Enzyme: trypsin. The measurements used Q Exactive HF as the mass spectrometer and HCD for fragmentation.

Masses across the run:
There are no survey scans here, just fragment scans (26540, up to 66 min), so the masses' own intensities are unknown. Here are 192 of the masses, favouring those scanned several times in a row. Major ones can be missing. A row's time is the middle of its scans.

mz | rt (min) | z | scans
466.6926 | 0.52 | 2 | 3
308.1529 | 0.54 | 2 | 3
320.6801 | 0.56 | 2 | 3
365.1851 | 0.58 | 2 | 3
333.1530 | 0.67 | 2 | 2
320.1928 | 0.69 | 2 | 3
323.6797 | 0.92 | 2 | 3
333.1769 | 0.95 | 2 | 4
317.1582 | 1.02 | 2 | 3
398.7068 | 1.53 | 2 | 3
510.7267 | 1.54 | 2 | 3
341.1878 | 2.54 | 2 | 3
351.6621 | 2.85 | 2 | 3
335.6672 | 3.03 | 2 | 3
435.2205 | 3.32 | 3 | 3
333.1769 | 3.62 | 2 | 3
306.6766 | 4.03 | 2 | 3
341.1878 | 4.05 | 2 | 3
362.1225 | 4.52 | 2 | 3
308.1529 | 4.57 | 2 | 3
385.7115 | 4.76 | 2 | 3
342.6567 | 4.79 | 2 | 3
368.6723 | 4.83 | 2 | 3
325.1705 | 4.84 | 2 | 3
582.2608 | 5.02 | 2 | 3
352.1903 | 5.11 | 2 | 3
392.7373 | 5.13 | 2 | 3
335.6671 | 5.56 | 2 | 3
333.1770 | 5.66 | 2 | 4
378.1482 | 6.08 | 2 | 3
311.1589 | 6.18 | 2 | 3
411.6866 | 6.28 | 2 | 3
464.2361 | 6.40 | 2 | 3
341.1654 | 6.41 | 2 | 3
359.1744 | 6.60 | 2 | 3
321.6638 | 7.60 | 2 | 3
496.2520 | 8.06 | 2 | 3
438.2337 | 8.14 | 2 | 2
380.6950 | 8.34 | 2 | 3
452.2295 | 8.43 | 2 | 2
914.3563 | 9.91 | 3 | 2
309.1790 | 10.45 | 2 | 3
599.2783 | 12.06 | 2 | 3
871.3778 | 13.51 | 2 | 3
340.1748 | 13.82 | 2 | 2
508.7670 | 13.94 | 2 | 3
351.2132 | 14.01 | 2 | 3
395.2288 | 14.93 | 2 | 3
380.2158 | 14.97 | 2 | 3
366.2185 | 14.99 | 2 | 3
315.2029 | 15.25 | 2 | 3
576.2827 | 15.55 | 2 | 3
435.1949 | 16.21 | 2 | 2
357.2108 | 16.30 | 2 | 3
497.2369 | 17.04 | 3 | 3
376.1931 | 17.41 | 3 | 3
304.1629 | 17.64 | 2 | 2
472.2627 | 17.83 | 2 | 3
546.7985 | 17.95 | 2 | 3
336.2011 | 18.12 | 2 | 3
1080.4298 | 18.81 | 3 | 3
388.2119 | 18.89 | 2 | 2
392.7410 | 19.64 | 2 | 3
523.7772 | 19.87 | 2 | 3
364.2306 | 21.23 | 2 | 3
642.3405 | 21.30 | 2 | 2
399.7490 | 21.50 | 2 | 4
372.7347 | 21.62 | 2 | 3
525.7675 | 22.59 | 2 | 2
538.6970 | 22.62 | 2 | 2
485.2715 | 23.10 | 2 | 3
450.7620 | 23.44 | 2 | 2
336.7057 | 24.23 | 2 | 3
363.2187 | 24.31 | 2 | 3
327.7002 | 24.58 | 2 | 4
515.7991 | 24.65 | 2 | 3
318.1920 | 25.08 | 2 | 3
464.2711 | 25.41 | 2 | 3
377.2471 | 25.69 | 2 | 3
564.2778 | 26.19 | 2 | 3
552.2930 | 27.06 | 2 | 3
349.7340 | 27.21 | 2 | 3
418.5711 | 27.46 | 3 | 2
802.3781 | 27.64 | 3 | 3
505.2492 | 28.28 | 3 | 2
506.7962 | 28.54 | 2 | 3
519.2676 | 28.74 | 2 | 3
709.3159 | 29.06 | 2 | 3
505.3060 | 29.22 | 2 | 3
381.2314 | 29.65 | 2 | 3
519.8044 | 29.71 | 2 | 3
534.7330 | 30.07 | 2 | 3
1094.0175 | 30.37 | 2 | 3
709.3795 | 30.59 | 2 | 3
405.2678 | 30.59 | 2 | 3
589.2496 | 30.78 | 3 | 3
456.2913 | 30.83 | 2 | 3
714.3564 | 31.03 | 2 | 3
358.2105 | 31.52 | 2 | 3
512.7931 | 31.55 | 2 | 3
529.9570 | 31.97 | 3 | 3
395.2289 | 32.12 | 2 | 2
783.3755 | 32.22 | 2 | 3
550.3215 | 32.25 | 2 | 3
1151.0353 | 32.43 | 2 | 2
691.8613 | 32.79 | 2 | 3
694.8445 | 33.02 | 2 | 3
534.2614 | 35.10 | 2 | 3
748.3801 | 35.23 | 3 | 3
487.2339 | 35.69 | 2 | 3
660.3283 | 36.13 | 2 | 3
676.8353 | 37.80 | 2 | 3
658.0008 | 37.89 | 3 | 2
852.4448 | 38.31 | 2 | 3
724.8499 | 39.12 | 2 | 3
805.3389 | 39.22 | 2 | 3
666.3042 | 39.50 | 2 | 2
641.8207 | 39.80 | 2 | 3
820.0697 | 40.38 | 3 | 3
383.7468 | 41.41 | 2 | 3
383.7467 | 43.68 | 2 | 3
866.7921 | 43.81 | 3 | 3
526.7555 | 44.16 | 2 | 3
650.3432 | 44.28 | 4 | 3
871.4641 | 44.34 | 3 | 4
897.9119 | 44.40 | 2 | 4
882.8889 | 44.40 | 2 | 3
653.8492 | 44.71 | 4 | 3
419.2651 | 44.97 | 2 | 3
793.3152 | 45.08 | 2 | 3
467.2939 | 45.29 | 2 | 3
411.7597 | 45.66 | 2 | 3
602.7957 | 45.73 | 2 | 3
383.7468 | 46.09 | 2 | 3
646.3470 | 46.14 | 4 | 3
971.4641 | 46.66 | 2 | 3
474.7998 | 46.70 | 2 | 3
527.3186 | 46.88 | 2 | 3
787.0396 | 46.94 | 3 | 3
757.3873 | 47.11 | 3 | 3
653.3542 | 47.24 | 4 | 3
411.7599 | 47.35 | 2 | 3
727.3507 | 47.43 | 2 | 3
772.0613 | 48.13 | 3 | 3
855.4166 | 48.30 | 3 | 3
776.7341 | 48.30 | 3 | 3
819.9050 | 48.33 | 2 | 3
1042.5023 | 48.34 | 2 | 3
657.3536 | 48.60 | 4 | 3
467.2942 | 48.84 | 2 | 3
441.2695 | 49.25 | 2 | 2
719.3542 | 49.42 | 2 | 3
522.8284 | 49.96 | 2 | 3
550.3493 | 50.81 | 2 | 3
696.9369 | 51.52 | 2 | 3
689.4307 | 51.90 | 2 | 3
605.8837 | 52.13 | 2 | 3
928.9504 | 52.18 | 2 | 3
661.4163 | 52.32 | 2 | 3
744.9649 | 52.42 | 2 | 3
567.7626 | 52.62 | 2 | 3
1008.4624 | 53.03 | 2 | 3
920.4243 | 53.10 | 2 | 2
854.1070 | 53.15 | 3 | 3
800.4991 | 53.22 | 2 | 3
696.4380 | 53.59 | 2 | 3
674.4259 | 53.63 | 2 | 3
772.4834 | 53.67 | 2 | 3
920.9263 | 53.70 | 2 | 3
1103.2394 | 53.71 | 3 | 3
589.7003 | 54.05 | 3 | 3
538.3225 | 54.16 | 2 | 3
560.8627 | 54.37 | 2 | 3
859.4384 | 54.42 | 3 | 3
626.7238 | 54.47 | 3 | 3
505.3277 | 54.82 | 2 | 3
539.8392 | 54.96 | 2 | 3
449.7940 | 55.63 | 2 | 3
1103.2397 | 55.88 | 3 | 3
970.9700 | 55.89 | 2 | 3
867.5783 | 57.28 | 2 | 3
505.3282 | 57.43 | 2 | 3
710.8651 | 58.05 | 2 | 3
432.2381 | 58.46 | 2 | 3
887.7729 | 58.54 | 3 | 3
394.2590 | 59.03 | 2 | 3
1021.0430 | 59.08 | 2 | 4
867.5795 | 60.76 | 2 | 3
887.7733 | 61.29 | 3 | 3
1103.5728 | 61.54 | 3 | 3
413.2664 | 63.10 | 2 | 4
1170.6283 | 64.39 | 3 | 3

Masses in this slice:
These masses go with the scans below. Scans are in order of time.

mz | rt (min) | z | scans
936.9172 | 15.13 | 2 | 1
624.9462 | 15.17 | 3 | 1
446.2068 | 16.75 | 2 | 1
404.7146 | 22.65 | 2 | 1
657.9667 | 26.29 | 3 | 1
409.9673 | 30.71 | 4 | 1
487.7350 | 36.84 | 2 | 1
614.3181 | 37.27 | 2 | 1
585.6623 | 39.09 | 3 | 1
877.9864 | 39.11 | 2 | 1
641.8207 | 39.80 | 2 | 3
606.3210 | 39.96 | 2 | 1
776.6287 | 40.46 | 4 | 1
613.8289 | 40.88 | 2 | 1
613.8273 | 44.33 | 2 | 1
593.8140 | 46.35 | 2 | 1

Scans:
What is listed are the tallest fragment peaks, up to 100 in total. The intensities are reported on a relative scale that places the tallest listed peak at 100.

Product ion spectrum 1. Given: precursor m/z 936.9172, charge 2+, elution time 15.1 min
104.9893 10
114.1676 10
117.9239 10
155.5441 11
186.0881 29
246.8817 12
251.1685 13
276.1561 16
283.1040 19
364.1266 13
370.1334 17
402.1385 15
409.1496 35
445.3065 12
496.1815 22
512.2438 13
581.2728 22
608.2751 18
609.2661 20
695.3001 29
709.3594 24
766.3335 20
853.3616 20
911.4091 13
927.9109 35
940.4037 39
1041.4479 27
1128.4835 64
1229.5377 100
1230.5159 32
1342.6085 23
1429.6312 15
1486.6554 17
Matches: {"QGNSGSITSTSSASSNMEK": 0.99}
Peak identities:
186.0881	b2+
276.1561	y2+
283.1040	b3-NH3+
370.1334	b4-NH3+
608.2751	y5+
695.3001	y6+
766.3335	y7+
853.3616	y8+
927.9109	precursor-H2O++
940.4037	y9+
1041.4479	y10+
1128.4835	y11+
1229.5377	y12+
1342.6085	y13+
1429.6312	y14+
1486.6554	y15+

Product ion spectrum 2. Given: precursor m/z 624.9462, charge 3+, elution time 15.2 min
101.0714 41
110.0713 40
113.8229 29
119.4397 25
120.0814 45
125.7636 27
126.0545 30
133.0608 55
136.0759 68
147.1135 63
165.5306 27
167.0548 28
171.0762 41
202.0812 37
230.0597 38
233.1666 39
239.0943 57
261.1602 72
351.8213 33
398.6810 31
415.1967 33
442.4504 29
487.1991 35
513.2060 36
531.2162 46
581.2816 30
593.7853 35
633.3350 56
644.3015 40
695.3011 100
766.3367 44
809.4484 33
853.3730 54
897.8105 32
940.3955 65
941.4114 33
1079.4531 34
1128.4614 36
The same neutral mass as scan 1, at another charge and at about the same time. Shared peaks include that scan's y6+, y7+, y8+, y9+ and y11+.
Matches: {"QGNSGSITSTSSASSNMEK": 0.90}
Peak identities:
101.0714	a1+
147.1135	y1+
513.2060	b6-H2O+
531.2162	b6+
644.3015	b7+
695.3011	y6+
766.3367	y7+
853.3730	y8+
940.3955	y9+
1128.4614	y11+

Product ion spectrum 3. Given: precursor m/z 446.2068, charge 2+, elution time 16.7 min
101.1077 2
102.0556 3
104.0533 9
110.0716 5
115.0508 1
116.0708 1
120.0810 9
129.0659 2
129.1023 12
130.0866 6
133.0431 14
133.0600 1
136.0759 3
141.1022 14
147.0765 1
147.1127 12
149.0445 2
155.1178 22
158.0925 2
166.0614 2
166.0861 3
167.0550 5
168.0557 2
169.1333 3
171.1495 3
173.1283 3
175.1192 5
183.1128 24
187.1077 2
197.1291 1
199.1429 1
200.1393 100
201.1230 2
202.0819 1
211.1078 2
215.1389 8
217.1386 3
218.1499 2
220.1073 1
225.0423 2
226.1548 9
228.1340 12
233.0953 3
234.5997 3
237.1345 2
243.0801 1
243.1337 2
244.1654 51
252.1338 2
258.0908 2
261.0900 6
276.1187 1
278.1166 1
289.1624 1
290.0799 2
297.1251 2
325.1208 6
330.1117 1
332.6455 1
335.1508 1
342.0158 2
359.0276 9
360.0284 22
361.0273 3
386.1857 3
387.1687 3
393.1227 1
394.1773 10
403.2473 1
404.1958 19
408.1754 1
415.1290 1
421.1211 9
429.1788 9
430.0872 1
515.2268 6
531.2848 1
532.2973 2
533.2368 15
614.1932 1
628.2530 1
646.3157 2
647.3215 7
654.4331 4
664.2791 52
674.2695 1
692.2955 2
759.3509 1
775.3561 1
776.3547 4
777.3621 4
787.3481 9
Matches: {"NIMEC[Carbamidomethyl]PK": 0.99}
Peak identities:
101.1077	Imm-K
102.0556	Imm-E
104.0533	Imm-M
129.1023	y1-H2O+
130.0866	y1-NH3+
133.0431	Imm-C(cam)
147.1127	y1+
200.1393	a2+
211.1078	b2-NH3+
226.1548	y2-H2O+
228.1340	b2+
233.0953	internal-ME-CO
243.0801	internal-ME-H2O
244.1654	y2+
258.0908	internal-C[Carbamidomethyl]P
261.0900	internal-ME
290.0799	internal-EC[Carbamidomethyl]
332.6455	y5++
386.1857	y3-H2O+
387.1687	y3-NH3+
404.1958	y3+
421.1211	internal-MEC[Carbamidomethyl]
515.2268	y4-H2O+
533.2368	y4+
664.2791	y5+
759.3509	y6-H2O+
777.3621	y6+

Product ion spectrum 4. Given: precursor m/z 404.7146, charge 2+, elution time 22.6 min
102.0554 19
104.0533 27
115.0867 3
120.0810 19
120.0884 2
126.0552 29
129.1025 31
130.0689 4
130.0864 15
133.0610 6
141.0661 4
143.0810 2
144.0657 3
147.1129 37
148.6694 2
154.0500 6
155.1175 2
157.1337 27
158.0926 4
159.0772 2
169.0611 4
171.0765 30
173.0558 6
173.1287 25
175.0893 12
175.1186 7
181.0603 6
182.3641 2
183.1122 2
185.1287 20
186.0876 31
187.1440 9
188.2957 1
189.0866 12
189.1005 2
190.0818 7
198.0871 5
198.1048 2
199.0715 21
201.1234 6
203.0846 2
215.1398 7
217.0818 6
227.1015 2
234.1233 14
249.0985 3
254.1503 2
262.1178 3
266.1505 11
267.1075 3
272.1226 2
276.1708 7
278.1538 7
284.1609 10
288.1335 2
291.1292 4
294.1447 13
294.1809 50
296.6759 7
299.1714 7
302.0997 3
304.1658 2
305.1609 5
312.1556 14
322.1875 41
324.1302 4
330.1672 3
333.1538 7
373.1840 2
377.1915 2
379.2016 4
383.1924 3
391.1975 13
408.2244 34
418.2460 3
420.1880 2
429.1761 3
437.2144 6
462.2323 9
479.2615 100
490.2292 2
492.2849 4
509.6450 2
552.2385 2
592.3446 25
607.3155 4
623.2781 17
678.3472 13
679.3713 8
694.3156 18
Matches: {"ESIANFK": 0.99}
Peak identities:
102.0554	a1+
120.0810	Imm-F
129.1025	y1-H2O+
130.0864	y1-NH3+
147.1129	y1+
158.0926	internal-AN-CO
173.1287	internal-SI-CO
183.1122	internal-SI-H2O
186.0876	internal-AN
189.0866	a2+
199.0715	b2-H2O+
201.1234	internal-SI
217.0818	b2+
234.1233	internal-NF-CO
262.1178	internal-NF
276.1708	y2-H2O+
294.1809	y2+
296.6759	y5++
299.1714	internal-IAN
312.1556	b3-H2O+
330.1672	b3+
333.1538	internal-ANF
383.1924	b4-H2O+
391.1975	y3-NH3+
408.2244	y3+
462.2323	y4-NH3+
479.2615	y4+
592.3446	y5+
679.3713	y6+
Probable co-eluting peptide: LAADDFR (2+, m/z 404.20): y1+ 175.1186, b2+ 185.1287, y2+ 322.1875, y3+ 437.2144, y4+ 552.2385, y5+ 623.2781, y6+ 694.3156

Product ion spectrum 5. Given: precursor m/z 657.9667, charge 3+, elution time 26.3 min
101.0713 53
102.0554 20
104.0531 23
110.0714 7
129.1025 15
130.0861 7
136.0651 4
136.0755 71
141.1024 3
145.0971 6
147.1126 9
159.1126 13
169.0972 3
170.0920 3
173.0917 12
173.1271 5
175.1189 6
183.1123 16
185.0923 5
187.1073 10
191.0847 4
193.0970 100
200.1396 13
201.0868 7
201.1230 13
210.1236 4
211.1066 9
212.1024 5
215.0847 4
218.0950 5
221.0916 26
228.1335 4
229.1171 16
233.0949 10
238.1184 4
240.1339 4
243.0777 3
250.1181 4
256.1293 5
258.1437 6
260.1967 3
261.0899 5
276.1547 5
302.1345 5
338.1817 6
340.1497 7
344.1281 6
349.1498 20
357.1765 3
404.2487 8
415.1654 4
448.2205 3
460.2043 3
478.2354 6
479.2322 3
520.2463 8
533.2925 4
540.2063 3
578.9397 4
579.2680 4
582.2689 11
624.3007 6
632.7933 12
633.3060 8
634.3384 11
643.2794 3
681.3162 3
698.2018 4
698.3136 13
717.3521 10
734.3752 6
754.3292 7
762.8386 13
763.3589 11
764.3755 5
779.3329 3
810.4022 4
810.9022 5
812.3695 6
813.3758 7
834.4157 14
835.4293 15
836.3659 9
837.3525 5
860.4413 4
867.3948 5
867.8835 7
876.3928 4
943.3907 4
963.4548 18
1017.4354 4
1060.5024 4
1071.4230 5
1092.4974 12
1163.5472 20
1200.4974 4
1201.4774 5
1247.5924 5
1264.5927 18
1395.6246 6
Matches: {"GYQVEMTAEEAETEKEK": 0.99}
Peak identities:
101.0713	Imm-Q
102.0554	Imm-E
104.0531	Imm-M
129.1025	y1-H2O+
130.0861	y1-NH3+
136.0755	Imm-Y
145.0971	internal-TA-CO
147.1126	y1+
173.0917	internal-TA
193.0970	a2+
200.1396	internal-QV-CO
201.0868	internal-AE
201.1230	internal-VE-CO
211.1066	internal-VE-H2O
215.0847	internal-MT-H2O
221.0916	b2+
228.1335	internal-QV
229.1171	internal-VE
233.0949	internal-MT
243.0777	internal-EM-H2O
258.1437	y2-H2O+
261.0899	internal-EM
276.1547	y2+
302.1345	internal-TAE
349.1498	b3+
357.1765	internal-QVE
404.2487	y3+
448.2205	b4+
533.2925	y4+
582.2689	y10++
632.7933	y11++
634.3384	y5+
698.3136	y12++
754.3292	y13-NH3++
762.8386	y13++
812.3695	y14++
834.4157	y7+
867.3948	y15-H2O++
867.8835	y15-NH3++
876.3928	y15++
963.4548	y8+
1092.4974	y9+
1163.5472	y10+
1264.5927	y11+
1395.6246	y12+

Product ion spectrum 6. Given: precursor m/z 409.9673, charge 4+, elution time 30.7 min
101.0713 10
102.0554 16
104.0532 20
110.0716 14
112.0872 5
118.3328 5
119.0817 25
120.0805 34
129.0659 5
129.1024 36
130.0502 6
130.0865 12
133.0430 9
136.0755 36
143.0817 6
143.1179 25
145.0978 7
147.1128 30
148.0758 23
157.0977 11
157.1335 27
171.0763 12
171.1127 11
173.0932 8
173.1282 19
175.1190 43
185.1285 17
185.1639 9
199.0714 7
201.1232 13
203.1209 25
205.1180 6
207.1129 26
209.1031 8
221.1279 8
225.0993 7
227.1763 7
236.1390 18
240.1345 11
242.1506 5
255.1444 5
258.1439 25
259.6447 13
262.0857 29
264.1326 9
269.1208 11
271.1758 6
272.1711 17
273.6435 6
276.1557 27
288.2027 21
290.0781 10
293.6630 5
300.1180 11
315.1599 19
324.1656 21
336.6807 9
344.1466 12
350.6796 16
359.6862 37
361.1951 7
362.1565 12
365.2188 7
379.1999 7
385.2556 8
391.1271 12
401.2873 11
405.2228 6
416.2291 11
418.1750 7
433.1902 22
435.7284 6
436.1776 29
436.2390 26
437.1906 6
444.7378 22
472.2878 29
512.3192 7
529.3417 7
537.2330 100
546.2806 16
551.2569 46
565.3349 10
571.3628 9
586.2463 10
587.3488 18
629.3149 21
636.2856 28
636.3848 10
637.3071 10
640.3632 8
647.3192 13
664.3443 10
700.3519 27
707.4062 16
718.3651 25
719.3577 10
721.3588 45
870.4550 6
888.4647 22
Matches: {"SHHALTAIGLVTC[Carbamidomethyl]EK": 0.99}
Peak identities:
102.0554	Imm-E
110.0716	Imm-H
129.1024	y1-H2O+
130.0865	y1-NH3+
133.0430	Imm-C(cam)
147.1128	y1+
225.0993	b2+
242.1506	internal-AIG
258.1439	y2-H2O+
269.1208	y4++
273.6435	b5++
276.1557	y2+
315.1599	b6-H2O++
324.1656	b6++
344.1466	b3-H2O+
350.6796	b7-H2O++
359.6862	b7++
362.1565	b3+
391.1271	internal-TC[Carbamidomethyl]E
416.2291	b8++
418.1750	y3-H2O+
433.1902	b4+
435.7284	b9-H2O++
444.7378	b9++
537.2330	y4+
546.2806	b5+
629.3149	b6-H2O+
647.3192	b6+
700.3519	b7-H2O+
718.3651	b7+
870.4550	b9-H2O+
888.4647	b9+

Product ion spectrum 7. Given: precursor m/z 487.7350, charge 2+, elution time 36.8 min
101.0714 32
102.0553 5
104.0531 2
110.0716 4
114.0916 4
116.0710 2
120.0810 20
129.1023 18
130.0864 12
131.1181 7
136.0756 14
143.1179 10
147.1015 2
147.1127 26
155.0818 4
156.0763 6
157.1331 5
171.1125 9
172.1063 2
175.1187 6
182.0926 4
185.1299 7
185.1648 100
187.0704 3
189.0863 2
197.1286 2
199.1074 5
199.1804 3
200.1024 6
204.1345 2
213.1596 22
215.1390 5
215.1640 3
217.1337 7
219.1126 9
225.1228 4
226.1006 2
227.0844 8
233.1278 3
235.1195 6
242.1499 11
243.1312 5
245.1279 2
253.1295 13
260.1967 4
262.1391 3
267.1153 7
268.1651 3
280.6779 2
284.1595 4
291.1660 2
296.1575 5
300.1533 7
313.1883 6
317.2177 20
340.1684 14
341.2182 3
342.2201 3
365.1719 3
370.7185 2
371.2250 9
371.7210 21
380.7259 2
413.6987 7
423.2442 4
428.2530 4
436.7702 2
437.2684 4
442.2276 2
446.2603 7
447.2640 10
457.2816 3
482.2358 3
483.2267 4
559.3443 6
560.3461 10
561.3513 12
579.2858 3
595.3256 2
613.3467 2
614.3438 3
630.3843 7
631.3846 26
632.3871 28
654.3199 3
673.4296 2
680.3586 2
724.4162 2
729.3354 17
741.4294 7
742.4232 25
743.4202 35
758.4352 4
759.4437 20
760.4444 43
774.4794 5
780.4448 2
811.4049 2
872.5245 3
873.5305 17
Matches: {"YMEIFSGK": 0.90}
Peak identities:
102.0553	Imm-E
104.0531	Imm-M
120.0810	Imm-F
129.1023	y1-H2O+
130.0864	y1-NH3+
136.0756	Imm-Y
147.1127	y1+
204.1345	y2+
267.1153	a2+
291.1660	y3+
680.3586	y6+
811.4049	y7+

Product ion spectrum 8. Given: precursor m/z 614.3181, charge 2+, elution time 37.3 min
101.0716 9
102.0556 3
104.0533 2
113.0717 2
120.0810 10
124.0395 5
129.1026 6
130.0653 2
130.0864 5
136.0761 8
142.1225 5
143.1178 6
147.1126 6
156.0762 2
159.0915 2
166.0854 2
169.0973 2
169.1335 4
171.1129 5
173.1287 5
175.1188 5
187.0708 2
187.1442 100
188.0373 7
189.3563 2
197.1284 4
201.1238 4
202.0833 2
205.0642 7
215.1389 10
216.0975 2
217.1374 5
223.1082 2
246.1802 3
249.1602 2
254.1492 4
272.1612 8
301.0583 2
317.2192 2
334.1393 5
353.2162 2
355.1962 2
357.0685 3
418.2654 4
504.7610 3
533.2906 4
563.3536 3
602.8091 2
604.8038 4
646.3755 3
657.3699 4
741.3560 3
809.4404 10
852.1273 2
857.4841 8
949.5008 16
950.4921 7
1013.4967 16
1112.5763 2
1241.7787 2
Matches: {"TIGM[Oxidation]YLDTAVK": 0.99}
Peak identities:
104.0533	Imm-M
129.1026	y1-H2O+
130.0864	y1-NH3+
136.0761	Imm-Y
143.1178	internal-IG-CO
147.1126	y1+
171.1129	internal-IG
187.1442	a2+
197.1284	b2-H2O+
205.0642	internal-GM[Oxidation]
215.1389	b2+
246.1802	y2+
254.1492	b3-H2O+
272.1612	b3+
317.2192	y3+
355.1962	b4-CH4SO+
418.2654	y4+
533.2906	y5+
646.3755	y6+
809.4404	y7+
949.5008	y9-CH4SO+
1013.4967	y9+

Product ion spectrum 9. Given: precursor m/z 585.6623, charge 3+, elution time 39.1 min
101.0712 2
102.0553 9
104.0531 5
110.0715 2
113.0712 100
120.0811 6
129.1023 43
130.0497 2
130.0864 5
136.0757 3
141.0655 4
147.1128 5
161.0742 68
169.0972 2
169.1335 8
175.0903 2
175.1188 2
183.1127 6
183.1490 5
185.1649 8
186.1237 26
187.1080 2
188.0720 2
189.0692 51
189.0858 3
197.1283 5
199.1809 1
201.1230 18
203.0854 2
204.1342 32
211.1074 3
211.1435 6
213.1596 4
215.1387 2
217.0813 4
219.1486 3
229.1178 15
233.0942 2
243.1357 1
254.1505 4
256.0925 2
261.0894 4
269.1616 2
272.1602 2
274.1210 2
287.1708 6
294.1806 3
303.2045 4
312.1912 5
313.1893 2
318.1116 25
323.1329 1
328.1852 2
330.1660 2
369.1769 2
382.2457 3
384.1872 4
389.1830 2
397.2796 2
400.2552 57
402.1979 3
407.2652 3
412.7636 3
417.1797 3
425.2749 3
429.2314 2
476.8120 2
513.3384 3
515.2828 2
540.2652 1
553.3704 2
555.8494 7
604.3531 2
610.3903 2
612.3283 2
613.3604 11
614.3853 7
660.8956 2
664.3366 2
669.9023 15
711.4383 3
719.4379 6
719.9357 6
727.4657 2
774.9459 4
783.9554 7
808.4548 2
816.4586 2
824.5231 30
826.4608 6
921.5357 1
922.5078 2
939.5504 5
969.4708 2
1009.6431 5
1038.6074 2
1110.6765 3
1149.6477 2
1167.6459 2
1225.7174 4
Matches: {"GMEVIDTGKPITIPVGK": 0.99}
Peak identities:
102.0553	Imm-E
104.0531	Imm-M
129.1023	y1-H2O+
130.0864	y1-NH3+
147.1128	y1+
161.0742	a2+
169.1335	internal-PV-CO
183.1490	internal-PI-CO
185.1649	internal-VI-CO
186.1237	y2-H2O+
187.1080	y2-NH3+
189.0692	b2+
189.0858	internal-DT-CO
197.1283	internal-PV
201.1230	internal-EV-CO
204.1342	y2+
211.1074	internal-EV-H2O
211.1435	internal-PI
213.1596	internal-VI
215.1387	internal-IT
217.0813	internal-DT
229.1178	internal-EV
233.0942	internal-ME-CO
254.1505	internal-PVG
261.0894	internal-ME
269.1616	internal-TGK-H2O
287.1708	internal-TGK
294.1806	internal-PIT-H2O
303.2045	y3+
312.1912	internal-PIT
318.1116	b3+
328.1852	internal-VID
330.1660	internal-IDT
382.2457	y4-H2O+
389.1830	a4+
400.2552	y4+
402.1979	internal-DTGK
412.7636	y8++
417.1797	b4+
425.2749	internal-PITI
429.2314	internal-VIDT
476.8120	y9++
513.3384	y5+
555.8494	y11++
604.3531	y12-H2O++
613.3604	y12++
614.3853	y6+
660.8956	y13-H2O++
669.9023	y13++
719.4379	y14++
719.9357	y14++ iso1
727.4657	y7+
774.9459	y15-H2O++
783.9554	y15++
824.5231	y8+
1009.6431	y10+
1110.6765	y11+
1225.7174	y12+

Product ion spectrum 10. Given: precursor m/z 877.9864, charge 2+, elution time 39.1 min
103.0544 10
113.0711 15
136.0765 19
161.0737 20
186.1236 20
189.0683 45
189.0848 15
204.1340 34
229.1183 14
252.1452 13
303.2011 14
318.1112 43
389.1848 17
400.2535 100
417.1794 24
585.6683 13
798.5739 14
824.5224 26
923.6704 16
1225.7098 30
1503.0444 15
The same neutral mass as scan 9, in a different charge state and at about the same time. Recurring here: scan 9's b2+, b3+, b4+, y2+, y3+, y4+, y8+ and y12+.
Matches: {"GMEVIDTGKPITIPVGK": 0.99}
Peak identities:
161.0737	a2+
186.1236	y2-H2O+
189.0683	b2+
204.1340	y2+
229.1183	internal-EV
303.2011	y3+
318.1112	b3+
389.1848	a4+
400.2535	y4+
417.1794	b4+
824.5224	y8+
1225.7098	y12+

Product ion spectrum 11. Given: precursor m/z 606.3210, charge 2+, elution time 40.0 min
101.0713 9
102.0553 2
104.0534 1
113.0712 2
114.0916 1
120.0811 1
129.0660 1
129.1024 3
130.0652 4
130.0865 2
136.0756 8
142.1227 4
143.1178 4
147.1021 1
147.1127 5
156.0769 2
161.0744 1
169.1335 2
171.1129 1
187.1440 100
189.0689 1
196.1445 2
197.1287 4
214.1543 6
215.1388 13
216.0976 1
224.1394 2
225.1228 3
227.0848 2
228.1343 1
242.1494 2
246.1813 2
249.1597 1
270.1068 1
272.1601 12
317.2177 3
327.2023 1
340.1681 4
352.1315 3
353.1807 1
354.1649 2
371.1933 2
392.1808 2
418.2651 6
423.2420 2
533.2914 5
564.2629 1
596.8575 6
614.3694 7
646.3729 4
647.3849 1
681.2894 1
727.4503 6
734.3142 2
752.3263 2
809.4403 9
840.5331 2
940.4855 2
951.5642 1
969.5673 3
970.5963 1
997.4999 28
Compared with scan 8, the neutral mass is about 15.99 Da lighter. Recurring here: that scan's b3+, y1+, y2+, y3+, y4+, y5+, y6+ and y7+. Shifted by that mass: scan 8's y9+ to 997.4999.
Matches: {"TIGMYLDTAVK": 0.99}
Peak identities:
104.0534	Imm-M
129.1024	y1-H2O+
130.0865	y1-NH3+
136.0756	Imm-Y
143.1178	internal-IG-CO
147.1127	y1+
161.0744	internal-GM-CO
171.1129	internal-IG
187.1440	a2+
189.0689	internal-GM
197.1287	b2-H2O+
215.1388	b2+
246.1813	y2+
272.1601	b3+
317.2177	y3+
352.1315	internal-GMY
392.1808	internal-YLD
418.2651	y4+
533.2914	y5+
646.3729	y6+
809.4403	y7+
940.4855	y8+
997.4999	y9+

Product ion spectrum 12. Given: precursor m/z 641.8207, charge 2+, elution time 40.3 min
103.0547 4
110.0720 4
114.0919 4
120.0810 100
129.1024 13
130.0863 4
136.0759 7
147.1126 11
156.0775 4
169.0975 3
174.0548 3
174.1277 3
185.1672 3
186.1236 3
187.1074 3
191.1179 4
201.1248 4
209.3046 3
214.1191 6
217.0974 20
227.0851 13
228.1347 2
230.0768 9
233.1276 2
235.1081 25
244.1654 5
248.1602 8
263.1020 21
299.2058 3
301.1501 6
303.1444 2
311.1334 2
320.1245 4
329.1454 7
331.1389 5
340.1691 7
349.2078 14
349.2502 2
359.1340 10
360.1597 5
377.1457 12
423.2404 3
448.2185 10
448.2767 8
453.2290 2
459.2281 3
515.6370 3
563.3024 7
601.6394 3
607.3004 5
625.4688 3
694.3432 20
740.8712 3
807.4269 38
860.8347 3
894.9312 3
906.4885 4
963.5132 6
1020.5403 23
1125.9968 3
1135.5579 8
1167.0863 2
Matches: {"FN[Deamidated]GGVIMDVTTK": 0.99}
Peak identities:
120.0810	Imm-F
129.1024	y1-H2O+
130.0863	y1-NH3+
147.1126	y1+
201.1248	internal-VT
214.1191	internal-GGV
230.0768	internal-N[Deamidated]GG
235.1081	a2+
248.1602	y2+
263.1020	b2+
320.1245	b3+
329.1454	internal-N[Deamidated]GGV
349.2078	y3+
359.1340	b4-H2O+
360.1597	internal-IMD
377.1457	b4+
448.2767	y4+
459.2281	internal-VIMD
563.3024	y5+
694.3432	y6+
807.4269	y7+
906.4885	y8+
963.5132	y9+
1020.5403	y10+
1135.5579	y11+

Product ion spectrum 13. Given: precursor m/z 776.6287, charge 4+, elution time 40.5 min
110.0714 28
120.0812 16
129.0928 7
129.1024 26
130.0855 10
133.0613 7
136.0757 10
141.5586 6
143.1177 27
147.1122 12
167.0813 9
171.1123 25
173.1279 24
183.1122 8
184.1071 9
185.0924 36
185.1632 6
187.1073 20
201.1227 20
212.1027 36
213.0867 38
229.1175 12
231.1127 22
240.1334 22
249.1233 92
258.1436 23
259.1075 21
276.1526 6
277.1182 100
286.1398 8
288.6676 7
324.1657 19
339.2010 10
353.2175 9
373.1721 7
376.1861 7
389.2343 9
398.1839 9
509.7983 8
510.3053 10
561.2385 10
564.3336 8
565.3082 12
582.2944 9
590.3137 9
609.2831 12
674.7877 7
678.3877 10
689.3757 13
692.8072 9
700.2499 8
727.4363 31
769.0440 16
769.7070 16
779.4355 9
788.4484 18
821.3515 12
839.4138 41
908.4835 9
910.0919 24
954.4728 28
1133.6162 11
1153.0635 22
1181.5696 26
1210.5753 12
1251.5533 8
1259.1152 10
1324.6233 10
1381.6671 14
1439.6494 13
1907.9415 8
Matches: {"EFVPDPNPYHPYDHYVDYKPIQIEK": 0.90}
Peak identities:
110.0714	Imm-H
120.0812	Imm-F
129.1024	y1-H2O+
130.0855	y1-NH3+
136.0757	Imm-Y
147.1122	y1+
184.1071	internal-PN-CO
185.0924	internal-PD-CO
212.1027	internal-PN
213.0867	internal-PD
249.1233	a2+
258.1436	y2-H2O+
259.1075	b2-H2O+
276.1526	y2+
277.1182	b2+
339.2010	internal-PIQ
376.1861	b3+
389.2343	y3+
398.1839	internal-PYH
509.7983	y8++
689.3757	y11-H2O++
727.4363	y6+
769.0440	y18+++
839.4138	y20+++
910.0919	y22+++
954.4728	y15++
1133.6162	y9+
1153.0635	y18++
1907.9415	y15+

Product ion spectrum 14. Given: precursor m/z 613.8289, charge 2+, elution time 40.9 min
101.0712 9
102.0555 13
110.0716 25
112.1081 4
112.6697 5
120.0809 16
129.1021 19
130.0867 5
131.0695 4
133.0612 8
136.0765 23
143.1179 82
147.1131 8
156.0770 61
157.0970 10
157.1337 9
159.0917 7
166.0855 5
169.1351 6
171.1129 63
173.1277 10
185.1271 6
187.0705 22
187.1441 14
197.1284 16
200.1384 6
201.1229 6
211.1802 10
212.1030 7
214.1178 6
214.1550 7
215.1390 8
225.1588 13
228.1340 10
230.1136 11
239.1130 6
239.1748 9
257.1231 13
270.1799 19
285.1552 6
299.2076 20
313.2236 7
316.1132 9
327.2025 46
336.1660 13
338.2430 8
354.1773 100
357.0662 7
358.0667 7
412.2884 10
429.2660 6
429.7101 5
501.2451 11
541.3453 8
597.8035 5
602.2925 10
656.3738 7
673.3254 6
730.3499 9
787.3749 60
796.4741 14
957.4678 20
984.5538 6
Matches: {"GIVGIGGATFPTH": 0.99}
Peak identities:
110.0716	Imm-H
120.0809	Imm-F
129.1021	internal-VG-CO
143.1179	a2+
156.0770	y1+
157.0970	internal-VG
171.1129	b2+
212.1030	internal-GAT-H2O
228.1340	internal-GIG
230.1136	internal-GAT
239.1130	y2-H2O+
257.1231	y2+
270.1799	b3+
285.1552	internal-GIGG
299.2076	a4+
327.2025	b4+
336.1660	y3-H2O+
354.1773	y3+
501.2451	y4+
602.2925	y5+
673.3254	y6+
730.3499	y7+
787.3749	y8+
957.4678	y10+

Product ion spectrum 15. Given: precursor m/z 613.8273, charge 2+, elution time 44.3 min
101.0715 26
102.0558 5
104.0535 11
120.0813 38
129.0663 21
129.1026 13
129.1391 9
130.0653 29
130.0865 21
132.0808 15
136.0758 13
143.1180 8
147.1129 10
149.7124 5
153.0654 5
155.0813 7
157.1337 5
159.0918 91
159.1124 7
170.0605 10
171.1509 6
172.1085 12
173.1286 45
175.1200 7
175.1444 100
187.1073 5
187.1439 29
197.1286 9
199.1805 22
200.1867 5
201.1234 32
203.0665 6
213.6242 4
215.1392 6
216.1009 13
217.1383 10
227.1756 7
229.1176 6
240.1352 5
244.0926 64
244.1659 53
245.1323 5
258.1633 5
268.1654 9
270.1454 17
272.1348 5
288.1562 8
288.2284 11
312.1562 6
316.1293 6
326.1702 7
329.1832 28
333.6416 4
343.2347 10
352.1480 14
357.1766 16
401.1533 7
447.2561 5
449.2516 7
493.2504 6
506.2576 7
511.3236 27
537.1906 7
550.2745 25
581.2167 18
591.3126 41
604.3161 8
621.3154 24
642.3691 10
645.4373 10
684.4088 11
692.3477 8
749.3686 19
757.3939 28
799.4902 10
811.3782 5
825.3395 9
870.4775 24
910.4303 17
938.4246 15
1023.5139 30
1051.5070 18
Matches: {"AGDIIDMPGLPK": 0.99}
Peak identities:
101.0715	a2+
104.0535	Imm-M
129.0663	b2+
129.1026	y1-H2O+
130.0865	y1-NH3+
147.1129	y1+
216.1009	a3+
244.0926	b3+
244.1659	y2+
268.1654	internal-PGL
329.1832	a4+
357.1766	b4+
511.3236	y5+
642.3691	y6+
757.3939	y7+
870.4775	y8+

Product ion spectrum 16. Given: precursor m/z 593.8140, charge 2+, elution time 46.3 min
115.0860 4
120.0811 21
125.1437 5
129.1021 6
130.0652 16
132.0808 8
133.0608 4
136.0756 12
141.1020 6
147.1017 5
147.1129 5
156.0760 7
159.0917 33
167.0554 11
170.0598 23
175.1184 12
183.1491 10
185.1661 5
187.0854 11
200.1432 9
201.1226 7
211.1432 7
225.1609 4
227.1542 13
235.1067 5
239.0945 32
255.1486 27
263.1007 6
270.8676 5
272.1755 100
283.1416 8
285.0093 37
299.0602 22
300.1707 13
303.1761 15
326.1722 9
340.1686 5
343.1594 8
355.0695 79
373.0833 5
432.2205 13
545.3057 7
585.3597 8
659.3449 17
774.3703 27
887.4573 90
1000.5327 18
Matches: {"WILDNVE[Methyl]GAR": 0.50, "none of these": 0.50}
Peak identities:
159.0917	Imm-W
175.1184	y1+
272.1755	a2+
300.1707	b2+
303.1761	y3+
343.1594	internal-LDN
545.3057	y5+
659.3449	y6+
774.3703	y7+
887.4573	y8+
1000.5327	y9+

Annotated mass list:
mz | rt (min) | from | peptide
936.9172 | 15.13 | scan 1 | QGNSGSITSTSSASSNMEK
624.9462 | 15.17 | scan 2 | QGNSGSITSTSSASSNMEK
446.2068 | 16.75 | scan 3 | NIMEC[Carbamidomethyl]PK
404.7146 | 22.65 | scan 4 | ESIANFK
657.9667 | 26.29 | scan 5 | GYQVEMTAEEAETEKEK
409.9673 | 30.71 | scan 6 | SHHALTAIGLVTC[Carbamidomethyl]EK
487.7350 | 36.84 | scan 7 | YMEIFSGK
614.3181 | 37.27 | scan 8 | TIGM[Oxidation]YLDTAVK
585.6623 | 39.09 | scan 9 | GMEVIDTGKPITIPVGK
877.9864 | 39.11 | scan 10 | GMEVIDTGKPITIPVGK
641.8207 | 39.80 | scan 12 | FN[Deamidated]GGVIMDVTTK
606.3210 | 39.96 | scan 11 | TIGMYLDTAVK
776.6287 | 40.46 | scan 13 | EFVPDPNPYHPYDHYVDYKPIQIEK
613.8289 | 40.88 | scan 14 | GIVGIGGATFPTH
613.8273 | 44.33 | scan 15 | AGDIIDMPGLPK
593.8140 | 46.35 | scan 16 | WILDNVE[Methyl]GAR (uncertain)